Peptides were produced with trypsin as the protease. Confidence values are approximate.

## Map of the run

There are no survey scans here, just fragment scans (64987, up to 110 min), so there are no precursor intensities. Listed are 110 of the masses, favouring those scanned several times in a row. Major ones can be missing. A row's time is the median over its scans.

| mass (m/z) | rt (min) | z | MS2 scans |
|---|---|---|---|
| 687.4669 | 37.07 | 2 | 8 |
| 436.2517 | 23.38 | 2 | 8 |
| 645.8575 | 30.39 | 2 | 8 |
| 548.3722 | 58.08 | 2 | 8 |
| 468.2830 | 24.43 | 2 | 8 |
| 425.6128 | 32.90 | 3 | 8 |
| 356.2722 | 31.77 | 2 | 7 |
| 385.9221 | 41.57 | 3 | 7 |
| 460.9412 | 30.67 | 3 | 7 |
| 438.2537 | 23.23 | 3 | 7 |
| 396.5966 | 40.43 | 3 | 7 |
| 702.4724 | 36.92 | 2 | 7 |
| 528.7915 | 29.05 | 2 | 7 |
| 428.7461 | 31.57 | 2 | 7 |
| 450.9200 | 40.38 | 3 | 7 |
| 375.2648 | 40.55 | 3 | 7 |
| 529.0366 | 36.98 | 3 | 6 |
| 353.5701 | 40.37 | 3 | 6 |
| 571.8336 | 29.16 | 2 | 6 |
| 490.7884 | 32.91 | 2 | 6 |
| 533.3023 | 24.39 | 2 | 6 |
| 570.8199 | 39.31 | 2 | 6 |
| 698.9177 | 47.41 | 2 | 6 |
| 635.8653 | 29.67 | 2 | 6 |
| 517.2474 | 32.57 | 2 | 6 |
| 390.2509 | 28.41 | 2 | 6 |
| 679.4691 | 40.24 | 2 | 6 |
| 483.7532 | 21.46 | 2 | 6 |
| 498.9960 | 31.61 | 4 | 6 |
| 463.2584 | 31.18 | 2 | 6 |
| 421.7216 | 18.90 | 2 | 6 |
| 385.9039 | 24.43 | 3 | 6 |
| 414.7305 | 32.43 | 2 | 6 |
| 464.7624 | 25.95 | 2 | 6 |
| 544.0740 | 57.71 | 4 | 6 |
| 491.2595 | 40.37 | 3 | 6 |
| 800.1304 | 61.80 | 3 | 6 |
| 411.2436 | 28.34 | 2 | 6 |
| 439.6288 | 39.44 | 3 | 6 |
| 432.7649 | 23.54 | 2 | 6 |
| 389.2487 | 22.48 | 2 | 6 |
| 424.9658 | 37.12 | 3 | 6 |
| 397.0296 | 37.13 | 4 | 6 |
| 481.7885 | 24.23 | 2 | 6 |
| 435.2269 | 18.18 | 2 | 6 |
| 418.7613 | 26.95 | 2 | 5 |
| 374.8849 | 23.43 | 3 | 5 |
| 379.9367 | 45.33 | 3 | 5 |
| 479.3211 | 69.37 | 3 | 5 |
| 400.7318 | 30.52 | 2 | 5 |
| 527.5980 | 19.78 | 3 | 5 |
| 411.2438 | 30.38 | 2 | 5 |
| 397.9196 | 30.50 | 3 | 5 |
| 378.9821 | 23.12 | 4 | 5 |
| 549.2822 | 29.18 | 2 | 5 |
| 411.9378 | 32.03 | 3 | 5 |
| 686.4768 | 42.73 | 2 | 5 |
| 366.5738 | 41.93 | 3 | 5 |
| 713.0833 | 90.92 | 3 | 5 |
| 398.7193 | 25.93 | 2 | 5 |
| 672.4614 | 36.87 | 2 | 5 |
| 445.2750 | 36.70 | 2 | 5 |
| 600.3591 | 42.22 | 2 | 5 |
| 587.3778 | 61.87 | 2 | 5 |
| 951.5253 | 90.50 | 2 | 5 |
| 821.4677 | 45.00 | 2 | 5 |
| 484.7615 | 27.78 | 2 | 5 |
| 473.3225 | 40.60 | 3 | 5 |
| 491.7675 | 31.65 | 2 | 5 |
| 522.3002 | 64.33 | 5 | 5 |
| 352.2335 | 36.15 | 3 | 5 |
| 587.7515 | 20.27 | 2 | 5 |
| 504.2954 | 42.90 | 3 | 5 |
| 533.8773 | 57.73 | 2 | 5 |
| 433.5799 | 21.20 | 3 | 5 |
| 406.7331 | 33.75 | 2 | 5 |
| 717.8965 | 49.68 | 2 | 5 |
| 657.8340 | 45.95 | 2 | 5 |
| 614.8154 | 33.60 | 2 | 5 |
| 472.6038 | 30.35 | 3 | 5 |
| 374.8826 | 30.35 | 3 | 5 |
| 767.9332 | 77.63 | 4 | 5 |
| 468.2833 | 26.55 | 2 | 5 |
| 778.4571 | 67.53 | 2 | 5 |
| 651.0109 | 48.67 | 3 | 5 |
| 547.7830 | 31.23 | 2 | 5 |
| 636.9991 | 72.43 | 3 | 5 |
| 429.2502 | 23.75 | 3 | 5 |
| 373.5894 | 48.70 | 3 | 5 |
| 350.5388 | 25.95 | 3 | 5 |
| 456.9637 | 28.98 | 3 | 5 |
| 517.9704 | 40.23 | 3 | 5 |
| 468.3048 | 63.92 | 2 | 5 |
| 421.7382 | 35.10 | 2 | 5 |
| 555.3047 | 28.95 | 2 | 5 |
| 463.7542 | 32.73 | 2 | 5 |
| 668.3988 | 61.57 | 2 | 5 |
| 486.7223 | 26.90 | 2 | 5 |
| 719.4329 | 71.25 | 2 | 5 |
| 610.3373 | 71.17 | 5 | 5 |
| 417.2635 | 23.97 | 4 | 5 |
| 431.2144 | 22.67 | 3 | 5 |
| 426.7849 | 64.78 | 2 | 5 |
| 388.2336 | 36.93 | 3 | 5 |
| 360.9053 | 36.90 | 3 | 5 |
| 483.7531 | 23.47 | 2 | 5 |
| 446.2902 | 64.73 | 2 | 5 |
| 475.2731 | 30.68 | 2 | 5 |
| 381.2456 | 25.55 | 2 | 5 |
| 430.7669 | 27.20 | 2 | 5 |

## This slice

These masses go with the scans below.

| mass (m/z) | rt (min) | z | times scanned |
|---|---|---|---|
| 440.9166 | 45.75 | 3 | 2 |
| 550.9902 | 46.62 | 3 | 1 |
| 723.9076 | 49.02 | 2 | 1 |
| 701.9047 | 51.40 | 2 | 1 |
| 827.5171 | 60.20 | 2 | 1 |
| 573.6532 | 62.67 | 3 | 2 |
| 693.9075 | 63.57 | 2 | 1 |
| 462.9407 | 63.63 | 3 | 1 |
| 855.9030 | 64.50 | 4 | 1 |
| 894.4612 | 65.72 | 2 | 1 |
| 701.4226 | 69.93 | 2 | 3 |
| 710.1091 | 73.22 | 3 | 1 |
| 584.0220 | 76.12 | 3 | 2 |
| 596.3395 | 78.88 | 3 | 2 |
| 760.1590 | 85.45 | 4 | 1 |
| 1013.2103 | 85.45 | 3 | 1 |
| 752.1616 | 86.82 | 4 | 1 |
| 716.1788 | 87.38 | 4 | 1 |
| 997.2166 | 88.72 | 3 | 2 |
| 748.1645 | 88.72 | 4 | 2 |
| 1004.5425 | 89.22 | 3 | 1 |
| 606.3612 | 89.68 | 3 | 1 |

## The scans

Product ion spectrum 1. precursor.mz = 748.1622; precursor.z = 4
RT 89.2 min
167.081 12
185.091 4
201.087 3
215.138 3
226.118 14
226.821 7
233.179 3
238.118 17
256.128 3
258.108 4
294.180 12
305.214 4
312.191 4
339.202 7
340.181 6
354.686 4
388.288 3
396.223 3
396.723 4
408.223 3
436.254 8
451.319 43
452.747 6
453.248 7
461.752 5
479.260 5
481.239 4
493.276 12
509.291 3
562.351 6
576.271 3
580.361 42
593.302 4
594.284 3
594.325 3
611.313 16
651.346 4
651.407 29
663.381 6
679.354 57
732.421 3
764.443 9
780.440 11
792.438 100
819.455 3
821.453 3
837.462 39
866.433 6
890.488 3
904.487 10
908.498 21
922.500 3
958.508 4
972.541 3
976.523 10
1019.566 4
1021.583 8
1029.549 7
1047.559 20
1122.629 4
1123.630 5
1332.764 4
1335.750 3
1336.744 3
Match: [+304.2071]-MGWLPSAPQLGTNPLTIAGEAEK[+304.2071]
How sure: 0.99
Other possibilities: none in contention
Identified fragments: 167.08 is int PS-H2O | 185.09 is int PS | 201.09 is int EA | 215.14 is int LT | 226.12 is int PQ | 238.12 is int PSA-H2O | 256.13 is int PSA | 258.11 is int AGE | 294.18 is int PLT-H2O | 305.21 is tag ion | 312.19 is int PLT | 339.20 is int PQL | 396.22 is int PQLG | 436.25 is b1 | 451.32 is y1 | 481.24 is int PSAPQ | 493.28 is b2 | 562.35 is y2-H2O | 580.36 is y2 | 594.33 is int PSAPQL | 611.31 is int PQLGTN | 679.35 is b3 | 764.44 is a4 | 780.44 is y4 | 792.44 is b4 | 819.46 is y5-H2O | 837.46 is y5 | 890.49 is y6-H2O | 908.50 is y6 | 958.51 is b6-H2O | 976.52 is b6 | 1019.57 is a7 | 1021.58 is y7 | 1029.55 is b7-H2O | 1047.56 is b7 | 1122.63 is y8 | 1123.63 is y8 iso1 | 1332.76 is y10

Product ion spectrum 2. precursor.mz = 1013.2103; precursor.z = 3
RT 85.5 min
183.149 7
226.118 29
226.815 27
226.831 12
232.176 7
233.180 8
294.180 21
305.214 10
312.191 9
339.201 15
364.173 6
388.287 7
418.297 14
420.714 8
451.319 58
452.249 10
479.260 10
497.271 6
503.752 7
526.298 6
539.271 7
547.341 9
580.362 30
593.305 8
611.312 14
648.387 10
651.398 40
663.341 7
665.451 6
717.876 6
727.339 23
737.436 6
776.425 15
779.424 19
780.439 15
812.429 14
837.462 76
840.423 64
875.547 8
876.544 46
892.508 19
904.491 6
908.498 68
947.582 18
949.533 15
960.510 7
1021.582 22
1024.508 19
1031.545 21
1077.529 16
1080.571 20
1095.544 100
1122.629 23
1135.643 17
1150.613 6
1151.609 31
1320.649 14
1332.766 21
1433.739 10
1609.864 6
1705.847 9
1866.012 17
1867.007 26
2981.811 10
Against scan 1, the neutral mass is about 47.99 Da heavier. Recurring here: scan 1's y1, y2, y4, y5, y6, y7, y8 and y10. Moved by the same mass: scan 1's b3 to 727.34, b4 to 840.42, b6 to 1024.51, b7 to 1095.54.
Match: [+304.2071]-M[+15.9949]GW[+31.9898]LPSAPQLGTNPLTIAGEAEK[+304.2071]
How sure: 0.90
Other possibilities: none in contention
Identified fragments: 226.12 is int PQ | 294.18 is int PLT-H2O | 305.21 is tag ion | 312.19 is int PLT | 339.20 is int PQL | 451.32 is y1 | 452.25 is b1 | 497.27 is int PQLGT | 580.36 is y2 | 611.31 is int PQLGTN | 651.40 is y3 | 663.34 is b3-CH4SO | 727.34 is b3 | 776.43 is b4-CH4SO | 780.44 is y4 | 812.43 is a4 | 837.46 is y5 | 840.42 is b4 | 908.50 is y6 | 960.51 is b6-CH4SO | 1021.58 is y7 | 1024.51 is b6 | 1031.55 is b7-CH4SO | 1077.53 is b7-H2O | 1095.54 is b7 | 1122.63 is y8 | 1320.65 is b9 | 1332.77 is y10 | 1433.74 is b10 | 1705.85 is b13

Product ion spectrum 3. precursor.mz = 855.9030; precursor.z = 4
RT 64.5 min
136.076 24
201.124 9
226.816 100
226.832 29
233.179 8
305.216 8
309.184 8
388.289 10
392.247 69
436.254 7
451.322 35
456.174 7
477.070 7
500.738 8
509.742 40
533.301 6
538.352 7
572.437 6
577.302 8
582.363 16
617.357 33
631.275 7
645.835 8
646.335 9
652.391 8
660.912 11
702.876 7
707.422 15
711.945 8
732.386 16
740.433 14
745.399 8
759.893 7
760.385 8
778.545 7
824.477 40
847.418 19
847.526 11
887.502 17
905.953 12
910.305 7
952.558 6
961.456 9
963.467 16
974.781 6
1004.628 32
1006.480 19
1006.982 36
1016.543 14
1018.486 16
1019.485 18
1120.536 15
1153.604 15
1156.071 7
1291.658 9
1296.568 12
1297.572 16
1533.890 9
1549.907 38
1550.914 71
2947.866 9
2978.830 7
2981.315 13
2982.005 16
Match: [+304.2071]-SPQDDNGYDISDYQDIHHEFGTMK[+304.2071]
How sure: 0.99
Other possibilities: none in contention
Identified fragments: 136.08 is imm(Y) | 305.22 is tag ion | 392.25 is b1 | 451.32 is y1 | 456.17 is int PQDD | 577.30 is y7 2+ | 582.36 is y2 | 617.36 is b3 | 645.84 is y8 2+ | 646.34 is y8 2+ iso1 | 732.39 is b4 | 740.43 is y4 | 759.89 is y10 2+ | 847.42 is b5 | 887.50 is y5 | 961.46 is b6 | 1006.48 is y14 2+ | 1006.98 is y14 2+ iso1 | 1016.54 is y6 | 1018.49 is b7 | 1019.49 is b7 iso1 | 1120.54 is y16 2+ | 1153.60 is y7 | 1296.57 is b9 | 1297.57 is b9 iso1

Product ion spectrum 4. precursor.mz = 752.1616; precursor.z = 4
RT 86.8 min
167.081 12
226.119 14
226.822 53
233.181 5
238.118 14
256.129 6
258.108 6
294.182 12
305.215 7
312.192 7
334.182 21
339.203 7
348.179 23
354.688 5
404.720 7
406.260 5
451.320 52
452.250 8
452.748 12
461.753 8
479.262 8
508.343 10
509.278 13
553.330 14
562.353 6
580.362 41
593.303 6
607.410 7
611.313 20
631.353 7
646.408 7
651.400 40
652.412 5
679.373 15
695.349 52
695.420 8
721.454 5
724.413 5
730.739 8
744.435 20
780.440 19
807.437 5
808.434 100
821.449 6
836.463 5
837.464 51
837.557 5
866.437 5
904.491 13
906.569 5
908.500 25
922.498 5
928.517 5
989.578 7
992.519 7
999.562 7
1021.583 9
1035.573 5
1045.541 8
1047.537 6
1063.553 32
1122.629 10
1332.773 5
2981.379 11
Relative to scan 1, this peptide measures about 16.00 Da heavier. Recurring here: scan 1's y1, y2, y4, y5, y6, y7, y8 and y10. Shifted by that mass: scan 1's b1 to 452.25, b3 to 695.35, b4 to 808.43, b6 to 992.52, b7 to 1063.55.
Match: [+304.2071]-M[+15.9949]GWLPSAPQLGTNPLTIAGEAEK[+304.2071]
How sure: 0.99
Other possibilities: none in contention
Identified fragments: 226.12 is int PQ | 238.12 is int PSA-H2O | 256.13 is int PSA | 258.11 is int AGE | 294.18 is int PLT-H2O | 305.22 is tag ion | 312.19 is int PLT | 339.20 is int PQL | 451.32 is y1 | 452.25 is b1 | 562.35 is y2-H2O | 580.36 is y2 | 611.31 is int PQLGTN | 631.35 is b3-CH4SO | 651.40 is y3 | 695.35 is b3 | 744.44 is b4-CH4SO | 780.44 is y4 | 808.43 is b4 | 837.46 is y5 | 908.50 is y6 | 928.52 is b6-CH4SO | 992.52 is b6 | 999.56 is b7-CH4SO | 1021.58 is y7 | 1045.54 is b7-H2O | 1063.55 is b7 | 1122.63 is y8 | 1332.77 is y10

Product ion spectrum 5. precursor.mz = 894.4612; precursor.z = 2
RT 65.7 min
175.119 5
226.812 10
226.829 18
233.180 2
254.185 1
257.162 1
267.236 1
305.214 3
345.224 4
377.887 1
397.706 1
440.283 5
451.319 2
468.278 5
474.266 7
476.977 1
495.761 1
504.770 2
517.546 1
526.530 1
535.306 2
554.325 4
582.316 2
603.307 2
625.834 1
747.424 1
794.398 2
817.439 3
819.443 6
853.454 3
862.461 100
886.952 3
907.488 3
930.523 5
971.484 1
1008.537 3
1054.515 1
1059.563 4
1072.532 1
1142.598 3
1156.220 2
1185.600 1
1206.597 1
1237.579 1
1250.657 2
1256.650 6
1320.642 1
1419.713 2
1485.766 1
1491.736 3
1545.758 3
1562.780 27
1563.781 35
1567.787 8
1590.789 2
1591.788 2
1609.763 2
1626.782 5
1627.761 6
Match: [+304.2071]-YNM[+15.9949]ELTLEEAVR
How sure: 0.99
Other possibilities: none in contention
Identified fragments: 175.12 is y1 | 257.16 is y2-NH3 | 305.21 is tag ion | 345.22 is y3 | 440.28 is a1 | 468.28 is b1 | 474.27 is y4 | 554.33 is a2 | 582.32 is b2 | 603.31 is y5 | 794.40 is b4-CH4SO | 817.44 is y7 | 862.46 is prec-CH4SO 2+ | 907.49 is b5-CH4SO | 930.52 is y8 | 971.48 is b5 | 1054.52 is b6-H2O | 1059.56 is y9 | 1072.53 is b6 | 1142.60 is y10-CH4SO | 1185.60 is b7 | 1206.60 is y10 | 1250.66 is b8-CH4SO | 1256.65 is y11-CH4SO | 1320.64 is y11

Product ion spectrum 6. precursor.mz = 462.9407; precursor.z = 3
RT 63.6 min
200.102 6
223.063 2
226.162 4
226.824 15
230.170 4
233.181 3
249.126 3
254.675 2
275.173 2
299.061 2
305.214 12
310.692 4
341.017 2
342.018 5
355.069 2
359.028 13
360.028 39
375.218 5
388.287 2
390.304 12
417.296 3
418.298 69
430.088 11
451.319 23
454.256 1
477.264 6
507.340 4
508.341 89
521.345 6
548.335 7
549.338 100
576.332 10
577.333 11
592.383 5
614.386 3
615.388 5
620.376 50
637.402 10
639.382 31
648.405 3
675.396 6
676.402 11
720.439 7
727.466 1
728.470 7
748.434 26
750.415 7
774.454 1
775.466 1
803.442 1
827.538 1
Match: [+304.2071]-LMAQMGK[+304.2071]
How sure: 0.99
Other possibilities: none in contention
Identified fragments: 200.10 is int AQ | 226.16 is y1 2+ | 254.68 is y2 2+ | 305.21 is tag ion | 390.30 is a1 | 418.30 is b1 | 451.32 is y1 | 508.34 is y2 | 521.35 is a2 | 549.34 is b2 | 592.38 is a3 | 620.38 is b3 | 639.38 is y3 | 720.44 is a4 | 748.43 is b4 | 750.42 is y4-NH3

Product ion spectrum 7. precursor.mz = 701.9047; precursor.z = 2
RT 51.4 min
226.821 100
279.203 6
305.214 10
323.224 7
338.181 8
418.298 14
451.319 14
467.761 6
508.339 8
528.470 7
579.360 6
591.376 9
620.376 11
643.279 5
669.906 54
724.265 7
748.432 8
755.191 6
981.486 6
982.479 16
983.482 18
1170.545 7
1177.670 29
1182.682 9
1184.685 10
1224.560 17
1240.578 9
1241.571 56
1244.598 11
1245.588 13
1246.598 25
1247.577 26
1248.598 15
Against scan 6, the neutral mass is about 15.99 Da heavier. The peaks in common include scan 6's b1, b3, b4, y1 and y2.
Match: [+304.2071]-LMAQM[+15.9949]GK[+304.2071]
How sure: 0.90
Other possibilities: none in contention
Identified fragments: 305.21 is tag ion | 418.30 is b1 | 451.32 is y1 | 508.34 is y2 | 591.38 is y3-CH4SO | 620.38 is b3 | 669.91 is prec-CH4SO 2+ | 748.43 is b4

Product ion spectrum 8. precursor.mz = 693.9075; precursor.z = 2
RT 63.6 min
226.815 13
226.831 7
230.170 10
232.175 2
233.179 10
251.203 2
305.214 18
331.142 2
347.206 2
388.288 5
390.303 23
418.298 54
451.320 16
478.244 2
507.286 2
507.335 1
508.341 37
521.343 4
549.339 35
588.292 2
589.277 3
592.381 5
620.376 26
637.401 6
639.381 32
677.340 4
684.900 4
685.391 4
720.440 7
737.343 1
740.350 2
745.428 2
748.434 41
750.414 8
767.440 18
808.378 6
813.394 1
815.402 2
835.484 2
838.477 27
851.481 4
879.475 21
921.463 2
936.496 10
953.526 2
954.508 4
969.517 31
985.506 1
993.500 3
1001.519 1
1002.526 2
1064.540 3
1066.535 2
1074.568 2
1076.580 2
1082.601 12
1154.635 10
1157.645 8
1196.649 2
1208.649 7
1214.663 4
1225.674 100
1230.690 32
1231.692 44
The same neutral mass as scan 6, in a different charge state and at about the same time. The peaks in common include scan 6's b1, b2, b3, b4, y1, y2 and y3.
Match: [+304.2071]-LMAQMGK[+304.2071]
How sure: 0.99
Other possibilities: none in contention
Identified fragments: 305.21 is tag ion | 331.14 is int MAQ | 390.30 is a1 | 418.30 is b1 | 451.32 is y1 | 508.34 is y2 | 521.34 is a2 | 549.34 is b2 | 592.38 is a3 | 620.38 is b3 | 639.38 is y3 | 684.90 is prec-H2O 2+ | 685.39 is prec-NH3 2+ | 720.44 is a4 | 748.43 is b4 | 750.41 is y4-NH3 | 767.44 is y4 | 838.48 is y5 | 851.48 is a5 | 879.48 is b5 | 936.50 is b6 | 969.52 is y6

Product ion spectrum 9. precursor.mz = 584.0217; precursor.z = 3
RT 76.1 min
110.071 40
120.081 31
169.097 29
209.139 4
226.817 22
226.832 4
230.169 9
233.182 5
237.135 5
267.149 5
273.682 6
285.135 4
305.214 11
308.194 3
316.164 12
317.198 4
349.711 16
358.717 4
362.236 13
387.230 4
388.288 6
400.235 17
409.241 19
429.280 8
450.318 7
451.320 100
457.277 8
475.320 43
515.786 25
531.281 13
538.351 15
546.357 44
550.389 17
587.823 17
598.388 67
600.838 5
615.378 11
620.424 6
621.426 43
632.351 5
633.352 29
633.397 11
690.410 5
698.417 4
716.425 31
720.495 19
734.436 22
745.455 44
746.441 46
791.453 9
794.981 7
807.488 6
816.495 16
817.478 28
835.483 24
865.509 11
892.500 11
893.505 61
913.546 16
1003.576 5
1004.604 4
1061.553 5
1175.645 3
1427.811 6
Match: [+304.2071]-VNDLFHVAVK[+304.2071]
How sure: 0.99
Other possibilities: none in contention
Identified fragments: 110.07 is imm(H) | 120.08 is imm(F) | 305.21 is tag ion | 429.28 is y5 2+ | 451.32 is y1 | 515.79 is b6 2+ | 550.39 is y2 | 600.84 is b8 2+ | 621.43 is y3 | 633.35 is b3 | 720.50 is y4 | 746.44 is b4 | 865.51 is a5 | 893.51 is b5

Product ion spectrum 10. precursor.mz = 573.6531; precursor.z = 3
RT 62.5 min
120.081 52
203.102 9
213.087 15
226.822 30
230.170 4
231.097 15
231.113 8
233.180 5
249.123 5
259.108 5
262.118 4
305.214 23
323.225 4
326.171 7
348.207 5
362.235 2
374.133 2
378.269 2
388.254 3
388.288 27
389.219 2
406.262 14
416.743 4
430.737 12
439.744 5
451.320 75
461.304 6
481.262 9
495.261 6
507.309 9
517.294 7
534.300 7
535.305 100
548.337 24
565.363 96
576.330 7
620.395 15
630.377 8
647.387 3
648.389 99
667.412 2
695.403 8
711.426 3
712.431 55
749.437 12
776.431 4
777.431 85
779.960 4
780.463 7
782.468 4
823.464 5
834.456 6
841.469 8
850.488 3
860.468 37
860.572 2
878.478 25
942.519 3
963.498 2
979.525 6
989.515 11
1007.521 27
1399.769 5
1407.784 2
Match: [+304.2071]-TELETEFNK[+304.2071]
How sure: 0.99
Other possibilities: none in contention
Identified fragments: 120.08 is imm(F) | 203.10 is int ET-CO | 213.09 is int ET-H2O | 231.10 is int ET | 262.12 is int FN | 305.21 is tag ion | 348.21 is y3-NH3 2+ | 378.27 is a1 | 406.26 is b1 | 451.32 is y1 | 507.31 is a2 | 517.29 is b2-H2O | 535.31 is b2 | 548.34 is y2-NH3 | 565.36 is y2 | 620.40 is a3 | 630.38 is b3-H2O | 648.39 is b3 | 695.40 is y3-NH3 | 712.43 is y3 | 749.44 is a4 | 777.43 is b4 | 823.46 is y4-H2O | 841.47 is y4 | 850.49 is a5 | 860.47 is b5-H2O | 878.48 is b5 | 942.52 is y5 | 979.53 is a6 | 989.52 is b6-H2O | 1007.52 is b6

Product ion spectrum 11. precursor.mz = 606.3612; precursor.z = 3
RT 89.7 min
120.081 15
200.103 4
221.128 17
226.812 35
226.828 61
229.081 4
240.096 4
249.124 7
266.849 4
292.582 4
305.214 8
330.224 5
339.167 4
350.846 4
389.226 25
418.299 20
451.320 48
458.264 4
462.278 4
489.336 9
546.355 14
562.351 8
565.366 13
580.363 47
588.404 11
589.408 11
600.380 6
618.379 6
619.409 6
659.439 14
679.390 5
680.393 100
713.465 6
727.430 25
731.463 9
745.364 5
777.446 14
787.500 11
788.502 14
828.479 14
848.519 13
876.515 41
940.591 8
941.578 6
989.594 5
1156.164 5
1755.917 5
Match: [+304.2071]-LFDPVLTFEK[+304.2071]
How sure: 0.99
Other possibilities: none in contention
Identified fragments: 120.08 is imm(F) | 221.13 is int TF-CO | 249.12 is int TF | 305.21 is tag ion | 418.30 is b1 | 451.32 is y1 | 462.28 is y5-H2O 2+ | 562.35 is y2-H2O | 565.37 is b2 | 580.36 is y2 | 680.39 is b3 | 727.43 is y3 | 777.45 is b4 | 828.48 is y4 | 848.52 is a5 | 876.52 is b5 | 989.59 is b6

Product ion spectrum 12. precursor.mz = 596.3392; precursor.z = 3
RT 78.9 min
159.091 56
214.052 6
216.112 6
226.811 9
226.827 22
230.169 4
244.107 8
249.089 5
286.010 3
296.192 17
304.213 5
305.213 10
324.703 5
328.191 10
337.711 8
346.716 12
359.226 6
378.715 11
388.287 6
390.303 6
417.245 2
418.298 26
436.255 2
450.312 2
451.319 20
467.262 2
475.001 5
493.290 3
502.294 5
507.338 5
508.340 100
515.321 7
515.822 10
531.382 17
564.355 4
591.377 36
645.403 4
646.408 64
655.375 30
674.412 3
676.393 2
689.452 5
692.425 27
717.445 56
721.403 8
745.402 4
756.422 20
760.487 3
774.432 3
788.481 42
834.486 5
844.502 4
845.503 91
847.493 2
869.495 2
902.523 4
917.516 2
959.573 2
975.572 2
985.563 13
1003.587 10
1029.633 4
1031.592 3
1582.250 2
Match: [+304.2071]-LLDAAGWTM[+15.9949]GK[+304.2071]
How sure: 0.99
Other possibilities: none in contention
Identified fragments: 159.09 is imm(W) | 216.11 is int GW-CO | 244.11 is int GW | 249.09 is int TM[+15.9949] | 296.19 is y3-CH4SO 2+ | 305.21 is tag ion | 328.19 is y3 2+ | 346.72 is y4-CH4SO 2+ | 378.72 is y4 2+ | 390.30 is a1 | 418.30 is b1 | 451.32 is y1 | 508.34 is y2 | 531.38 is b2 | 591.38 is y3-CH4SO | 646.41 is b3 | 655.38 is y3 | 689.45 is a4 | 692.43 is y4-CH4SO | 717.45 is b4 | 756.42 is y4 | 760.49 is a5 | 788.48 is b5 | 845.50 is b6 | 1003.59 is a7 | 1031.59 is b7

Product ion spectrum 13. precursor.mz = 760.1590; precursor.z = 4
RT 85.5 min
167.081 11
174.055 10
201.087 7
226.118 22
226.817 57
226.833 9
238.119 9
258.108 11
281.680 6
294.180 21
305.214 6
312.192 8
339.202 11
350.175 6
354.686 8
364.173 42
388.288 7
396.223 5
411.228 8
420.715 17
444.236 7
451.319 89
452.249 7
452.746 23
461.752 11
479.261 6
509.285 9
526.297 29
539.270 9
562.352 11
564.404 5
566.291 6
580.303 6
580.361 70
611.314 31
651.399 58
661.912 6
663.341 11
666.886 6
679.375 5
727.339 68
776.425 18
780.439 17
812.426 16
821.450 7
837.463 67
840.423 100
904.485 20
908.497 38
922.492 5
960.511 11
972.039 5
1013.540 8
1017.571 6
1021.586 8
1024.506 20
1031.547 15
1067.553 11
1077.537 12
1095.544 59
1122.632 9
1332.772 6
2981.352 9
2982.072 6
Same neutral mass as scan 2, at another charge and at about the same time. Recurring here: scan 2's y2, y3, y4, y5, y6, y7, y8 and y10.
Match: [+304.2071]-M[+15.9949]GW[+31.9898]LPSAPQLGTNPLTIAGEAEK[+304.2071]
How sure: 0.90
Other possibilities: none in contention
Identified fragments: 201.09 is int EA | 226.12 is int PQ | 258.11 is int AGE | 281.68 is y2-H2O 2+ | 294.18 is int PLT-H2O | 305.21 is tag ion | 312.19 is int PLT | 339.20 is int PQL | 396.22 is int PQLG | 451.32 is y1 | 452.25 is b1 | 562.35 is y2-H2O | 580.36 is y2 | 611.31 is int PQLGTN | 651.40 is y3 | 663.34 is b3-CH4SO | 666.89 is y10 2+ | 727.34 is b3 | 776.43 is b4-CH4SO | 780.44 is y4 | 812.43 is a4 | 837.46 is y5 | 840.42 is b4 | 908.50 is y6 | 960.51 is b6-CH4SO | 972.04 is y16 2+ | 1021.59 is y7 | 1024.51 is b6 | 1031.55 is b7-CH4SO | 1067.55 is a7 | 1077.54 is b7-H2O | 1095.54 is b7 | 1122.63 is y8 | 1332.77 is y10

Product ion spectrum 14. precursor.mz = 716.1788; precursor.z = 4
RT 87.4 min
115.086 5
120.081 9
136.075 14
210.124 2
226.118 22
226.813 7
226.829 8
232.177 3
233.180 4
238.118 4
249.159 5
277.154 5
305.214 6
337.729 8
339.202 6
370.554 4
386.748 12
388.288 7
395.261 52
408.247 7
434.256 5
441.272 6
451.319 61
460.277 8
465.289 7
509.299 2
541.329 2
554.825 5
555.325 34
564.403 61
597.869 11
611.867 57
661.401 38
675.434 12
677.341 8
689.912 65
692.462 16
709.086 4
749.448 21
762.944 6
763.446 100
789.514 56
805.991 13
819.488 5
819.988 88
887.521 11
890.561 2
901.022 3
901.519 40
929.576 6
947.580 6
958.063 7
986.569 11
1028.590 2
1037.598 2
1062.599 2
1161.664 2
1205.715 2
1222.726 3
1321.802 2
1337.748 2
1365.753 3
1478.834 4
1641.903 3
Match: [+304.2071]-EQDK[+304.2071]IVGFLYLGTPQLK[+304.2071]
How sure: 0.99
Other possibilities: none in contention
Identified fragments: 120.08 is imm(F) | 136.08 is imm(Y) | 226.12 is int PQ | 249.16 is int LY-CO | 277.15 is int LY | 305.21 is tag ion | 339.20 is int PQL | 386.75 is y4-NH3 2+ | 395.26 is y4 2+ | 434.26 is b1 | 451.32 is y1 | 465.29 is y6-H2O 2+ | 555.33 is b4 2+ | 564.40 is y2 | 611.87 is b5 2+ | 661.40 is b6 2+ | 675.43 is y3-NH3 | 677.34 is b3 | 689.91 is b7 2+ | 692.46 is y3 | 763.45 is b8 2+ | 789.51 is y4 | 819.99 is b9 2+ | 890.56 is y5 | 901.52 is b10 2+ | 929.58 is y6-H2O | 947.58 is y6 | 958.06 is b11 2+ | 986.57 is b12 2+ | 1028.59 is b13-NH3 2+ | 1222.73 is b5 | 1321.80 is b6

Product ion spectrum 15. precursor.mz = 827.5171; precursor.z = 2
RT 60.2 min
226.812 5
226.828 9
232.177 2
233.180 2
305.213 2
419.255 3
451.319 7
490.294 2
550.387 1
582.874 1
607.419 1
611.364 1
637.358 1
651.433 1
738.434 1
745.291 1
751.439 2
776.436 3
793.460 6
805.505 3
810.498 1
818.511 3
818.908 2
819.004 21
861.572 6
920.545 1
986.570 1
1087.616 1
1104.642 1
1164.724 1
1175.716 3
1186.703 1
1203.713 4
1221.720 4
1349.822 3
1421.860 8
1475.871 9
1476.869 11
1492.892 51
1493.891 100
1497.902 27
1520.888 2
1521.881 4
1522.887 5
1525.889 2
Match: [+304.2071]-NAFRPLTVK[+304.2071]
How sure: 0.99
Other possibilities: none in contention
Identified fragments: 305.21 is tag ion | 419.26 is b1 | 451.32 is y1 | 490.29 is b2 | 550.39 is y2 | 582.87 is y7 2+ | 637.36 is b3 | 651.43 is y3 | 776.44 is b4-NH3 | 793.46 is b4 | 818.51 is prec-H2O 2+ | 819.00 is prec-NH3 2+ | 861.57 is y5 | 986.57 is b6-NH3 | 1087.62 is b7-NH3 | 1104.64 is b7 | 1164.72 is y7 | 1175.72 is a8 | 1203.71 is b8

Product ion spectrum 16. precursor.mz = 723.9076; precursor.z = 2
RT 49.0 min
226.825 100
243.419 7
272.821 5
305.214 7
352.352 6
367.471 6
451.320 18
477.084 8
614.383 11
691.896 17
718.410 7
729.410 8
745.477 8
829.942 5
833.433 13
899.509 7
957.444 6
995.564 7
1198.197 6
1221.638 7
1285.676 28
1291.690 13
Match: [+304.2071]-ENGIDYK[+304.2071]
How sure: 0.95
Other possibilities: none in contention
Identified fragments: 305.21 is tag ion | 451.32 is y1 | 614.38 is y2 | 718.41 is b4 | 729.41 is y3 | 833.43 is b5 | 899.51 is y5

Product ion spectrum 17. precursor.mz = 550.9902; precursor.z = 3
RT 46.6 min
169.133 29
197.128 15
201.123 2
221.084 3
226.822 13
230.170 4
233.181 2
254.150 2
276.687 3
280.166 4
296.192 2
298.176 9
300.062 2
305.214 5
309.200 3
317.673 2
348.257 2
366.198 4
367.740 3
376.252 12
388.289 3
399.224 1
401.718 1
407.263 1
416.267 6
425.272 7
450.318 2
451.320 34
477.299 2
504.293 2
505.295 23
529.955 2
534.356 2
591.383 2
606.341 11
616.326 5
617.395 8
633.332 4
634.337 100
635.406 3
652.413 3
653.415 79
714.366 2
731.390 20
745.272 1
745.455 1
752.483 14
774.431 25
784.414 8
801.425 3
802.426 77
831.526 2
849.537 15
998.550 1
Match: [+304.2071]-AEEPAPVTTK[+304.2071]
How sure: 0.99
Other possibilities: none in contention
Identified fragments: 169.13 is int PV-CO | 197.13 is int PV | 201.12 is int VT | 276.69 is y2 2+ | 280.17 is int PVT-H2O | 298.18 is int PVT | 305.21 is tag ion | 348.26 is a1 | 367.74 is y4-H2O 2+ | 376.25 is b1 | 399.22 is int PVTT | 416.27 is y5-H2O 2+ | 425.27 is y5 2+ | 451.32 is y1 | 477.30 is a2 | 505.30 is b2 | 534.36 is y2-H2O | 606.34 is a3 | 616.33 is b3-H2O | 634.34 is b3 | 635.41 is y3-H2O | 653.42 is y3 | 731.39 is b4 | 752.48 is y4 | 774.43 is a5 | 784.41 is b5-H2O | 802.43 is b5 | 831.53 is y5-H2O | 849.54 is y5 | 998.55 is b7

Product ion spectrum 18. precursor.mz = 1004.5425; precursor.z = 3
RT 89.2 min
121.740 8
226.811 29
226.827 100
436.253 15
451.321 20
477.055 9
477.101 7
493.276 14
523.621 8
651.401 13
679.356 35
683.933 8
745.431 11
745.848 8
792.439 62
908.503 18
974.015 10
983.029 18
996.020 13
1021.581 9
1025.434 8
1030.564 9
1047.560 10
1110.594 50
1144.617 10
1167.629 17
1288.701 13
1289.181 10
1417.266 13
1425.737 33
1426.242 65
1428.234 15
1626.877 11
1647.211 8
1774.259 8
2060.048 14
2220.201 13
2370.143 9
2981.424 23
Match: no peptide assigned

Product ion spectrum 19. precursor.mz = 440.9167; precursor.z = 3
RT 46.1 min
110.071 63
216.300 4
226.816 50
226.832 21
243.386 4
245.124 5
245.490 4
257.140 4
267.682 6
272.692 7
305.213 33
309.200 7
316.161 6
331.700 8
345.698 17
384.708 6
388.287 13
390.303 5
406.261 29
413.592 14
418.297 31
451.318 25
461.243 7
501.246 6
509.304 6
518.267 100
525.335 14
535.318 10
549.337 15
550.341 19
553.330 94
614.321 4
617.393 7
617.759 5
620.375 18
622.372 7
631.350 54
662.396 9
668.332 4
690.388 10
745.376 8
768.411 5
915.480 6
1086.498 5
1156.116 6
Match: [+304.2071]-TFHLGGAASR
How sure: 0.50
Other possibilities: [+304.2071]-TFHIGGAASR (prob. 0.50)
These differ only by I and L, which have the same mass.
Identified fragments for the leading candidate: 110.07 is imm(H) | 245.12 is y2-NH3 | 305.21 is tag ion | 316.16 is y3-NH3 | 345.70 is b3 2+ | 384.71 is y8 2+ | 406.26 is b1 | 461.24 is y5 | 501.25 is y6-NH3 | 518.27 is y6 | 525.34 is a2 | 535.32 is b2-H2O | 553.33 is b2 | 614.32 is y7-NH3 | 631.35 is y7 | 662.40 is a3 | 690.39 is b3 | 768.41 is y8 | 915.48 is y9

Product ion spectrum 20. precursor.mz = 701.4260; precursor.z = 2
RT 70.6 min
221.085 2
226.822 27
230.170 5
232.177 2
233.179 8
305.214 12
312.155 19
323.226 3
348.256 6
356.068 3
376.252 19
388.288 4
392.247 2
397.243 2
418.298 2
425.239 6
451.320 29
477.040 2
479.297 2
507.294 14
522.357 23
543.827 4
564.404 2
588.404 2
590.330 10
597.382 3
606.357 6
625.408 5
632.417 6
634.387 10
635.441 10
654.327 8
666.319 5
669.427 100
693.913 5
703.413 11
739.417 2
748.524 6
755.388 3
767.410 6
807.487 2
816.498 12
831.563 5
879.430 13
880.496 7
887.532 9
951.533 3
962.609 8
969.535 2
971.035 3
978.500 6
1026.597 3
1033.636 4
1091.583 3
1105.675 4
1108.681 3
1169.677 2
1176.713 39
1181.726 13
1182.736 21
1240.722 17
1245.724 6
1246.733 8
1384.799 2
Match: [+304.2071]-AMM[+15.9949]LLAK[+304.2071]
How sure: 0.98
Other possibilities: none in contention
Identified fragments: 305.21 is tag ion | 348.26 is a1 | 376.25 is b1 | 451.32 is y1 | 479.30 is a2 | 507.29 is b2 | 522.36 is y2 | 590.33 is b3-CH4SO | 635.44 is y3 | 654.33 is b3 | 669.43 is prec-CH4SO 2+ | 703.41 is b4-CH4SO | 739.42 is a4 | 748.52 is y4 | 767.41 is b4 | 816.50 is b5-CH4SO | 831.56 is y5-CH4SO | 880.50 is b5 | 887.53 is b6-CH4SO | 951.53 is b6 | 962.61 is y6-CH4SO | 1026.60 is y6

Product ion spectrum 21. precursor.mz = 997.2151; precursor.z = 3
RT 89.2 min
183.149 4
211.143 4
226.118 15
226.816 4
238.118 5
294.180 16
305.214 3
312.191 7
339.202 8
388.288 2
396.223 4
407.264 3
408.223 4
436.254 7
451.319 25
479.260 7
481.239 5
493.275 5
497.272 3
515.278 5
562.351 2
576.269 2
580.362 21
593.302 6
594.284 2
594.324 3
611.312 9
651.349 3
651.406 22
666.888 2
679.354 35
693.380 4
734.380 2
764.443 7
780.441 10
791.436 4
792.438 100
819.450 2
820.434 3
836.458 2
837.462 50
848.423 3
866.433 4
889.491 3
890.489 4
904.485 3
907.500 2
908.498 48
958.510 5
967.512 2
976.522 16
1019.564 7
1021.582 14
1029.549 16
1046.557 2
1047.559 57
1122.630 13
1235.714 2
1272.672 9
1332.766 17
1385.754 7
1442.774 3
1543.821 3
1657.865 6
Same neutral mass as scan 1, at another charge and at about the same time. Shared peaks include scan 1's y1, y2, y4, y5, y6, y7, y8 and y10.
Match: [+304.2071]-MGWLPSAPQLGTNPLTIAGEAEK[+304.2071]
How sure: 0.99
Other possibilities: none in contention
Identified fragments: 183.15 is int LP-CO | 211.14 is int LP | 226.12 is int PQ | 294.18 is int PLT-H2O | 305.21 is tag ion | 312.19 is int PLT | 339.20 is int PQL | 396.22 is int PQLG | 436.25 is b1 | 451.32 is y1 | 481.24 is int PSAPQ | 493.28 is b2 | 497.27 is int PQLGT | 562.35 is y2-H2O | 580.36 is y2 | 594.32 is int PSAPQL | 611.31 is int PQLGTN | 666.89 is y10 2+ | 679.35 is b3 | 764.44 is a4 | 780.44 is y4 | 792.44 is b4 | 819.45 is y5-H2O | 820.43 is y5-NH3 | 837.46 is y5 | 889.49 is b5 | 890.49 is y6-H2O | 908.50 is y6 | 958.51 is b6-H2O | 976.52 is b6 | 1019.56 is a7 | 1021.58 is y7 | 1029.55 is b7-H2O | 1047.56 is b7 | 1122.63 is y8 | 1235.71 is y9 | 1272.67 is b9 | 1332.77 is y10 | 1385.75 is b10 | 1442.77 is b11 | 1543.82 is b12 | 1657.87 is b13

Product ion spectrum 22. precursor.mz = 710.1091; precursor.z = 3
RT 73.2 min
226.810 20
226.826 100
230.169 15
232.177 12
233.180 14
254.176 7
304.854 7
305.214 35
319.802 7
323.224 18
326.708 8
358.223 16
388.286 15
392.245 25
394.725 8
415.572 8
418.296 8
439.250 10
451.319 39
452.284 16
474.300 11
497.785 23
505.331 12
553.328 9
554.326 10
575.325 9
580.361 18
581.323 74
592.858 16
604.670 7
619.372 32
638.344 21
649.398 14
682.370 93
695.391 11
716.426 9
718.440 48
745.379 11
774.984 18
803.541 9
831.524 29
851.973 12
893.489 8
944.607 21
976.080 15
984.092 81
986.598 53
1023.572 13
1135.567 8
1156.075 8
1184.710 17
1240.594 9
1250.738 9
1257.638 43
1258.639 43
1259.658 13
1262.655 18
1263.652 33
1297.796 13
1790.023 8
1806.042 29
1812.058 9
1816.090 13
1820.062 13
Match: [+304.2071]-SLNVLLGK[+304.2071]DEK[+304.2071]
How sure: 0.99
Other possibilities: none in contention
Identified fragments: 305.21 is tag ion | 392.25 is b1 | 451.32 is y1 | 505.33 is b2 | 580.36 is y2 | 592.86 is y5 2+ | 619.37 is b3 | 649.40 is y6 2+ | 695.39 is y3 | 718.44 is b4 | 774.98 is b9 2+ | 831.52 is b5 | 944.61 is b6 | 1184.71 is y5 | 1297.80 is y6

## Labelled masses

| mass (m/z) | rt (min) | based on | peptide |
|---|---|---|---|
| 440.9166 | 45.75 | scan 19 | [+304.2071]-TFHLGGAASR (I or L uncertain) |
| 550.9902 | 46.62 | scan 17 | [+304.2071]-AEEPAPVTTK[+304.2071] |
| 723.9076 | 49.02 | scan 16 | [+304.2071]-ENGIDYK[+304.2071] |
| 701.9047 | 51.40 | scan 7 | [+304.2071]-LMAQM[+15.9949]GK[+304.2071] |
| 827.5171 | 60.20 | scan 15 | [+304.2071]-NAFRPLTVK[+304.2071] |
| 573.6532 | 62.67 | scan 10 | [+304.2071]-TELETEFNK[+304.2071] |
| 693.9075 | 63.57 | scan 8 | [+304.2071]-LMAQMGK[+304.2071] |
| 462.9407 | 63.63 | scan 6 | [+304.2071]-LMAQMGK[+304.2071] |
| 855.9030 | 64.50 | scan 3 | [+304.2071]-SPQDDNGYDISDYQDIHHEFGTMK[+304.2071] |
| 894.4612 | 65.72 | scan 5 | [+304.2071]-YNM[+15.9949]ELTLEEAVR |
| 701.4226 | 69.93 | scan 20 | [+304.2071]-AMM[+15.9949]LLAK[+304.2071] |
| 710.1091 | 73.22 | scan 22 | [+304.2071]-SLNVLLGK[+304.2071]DEK[+304.2071] |
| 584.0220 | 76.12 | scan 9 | [+304.2071]-VNDLFHVAVK[+304.2071] |
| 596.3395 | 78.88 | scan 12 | [+304.2071]-LLDAAGWTM[+15.9949]GK[+304.2071] |
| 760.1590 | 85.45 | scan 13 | [+304.2071]-M[+15.9949]GW[+31.9898]LPSAPQLGTNPLTIAGEAEK[+304.2071] |
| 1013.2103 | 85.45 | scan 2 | [+304.2071]-M[+15.9949]GW[+31.9898]LPSAPQLGTNPLTIAGEAEK[+304.2071] |
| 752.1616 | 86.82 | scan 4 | [+304.2071]-M[+15.9949]GWLPSAPQLGTNPLTIAGEAEK[+304.2071] |
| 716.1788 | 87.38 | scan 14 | [+304.2071]-EQDK[+304.2071]IVGFLYLGTPQLK[+304.2071] |
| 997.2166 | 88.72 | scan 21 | [+304.2071]-MGWLPSAPQLGTNPLTIAGEAEK[+304.2071] |
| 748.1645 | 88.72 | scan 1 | [+304.2071]-MGWLPSAPQLGTNPLTIAGEAEK[+304.2071] |
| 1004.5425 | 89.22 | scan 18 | unknown |
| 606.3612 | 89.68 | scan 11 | [+304.2071]-LFDPVLTFEK[+304.2071] |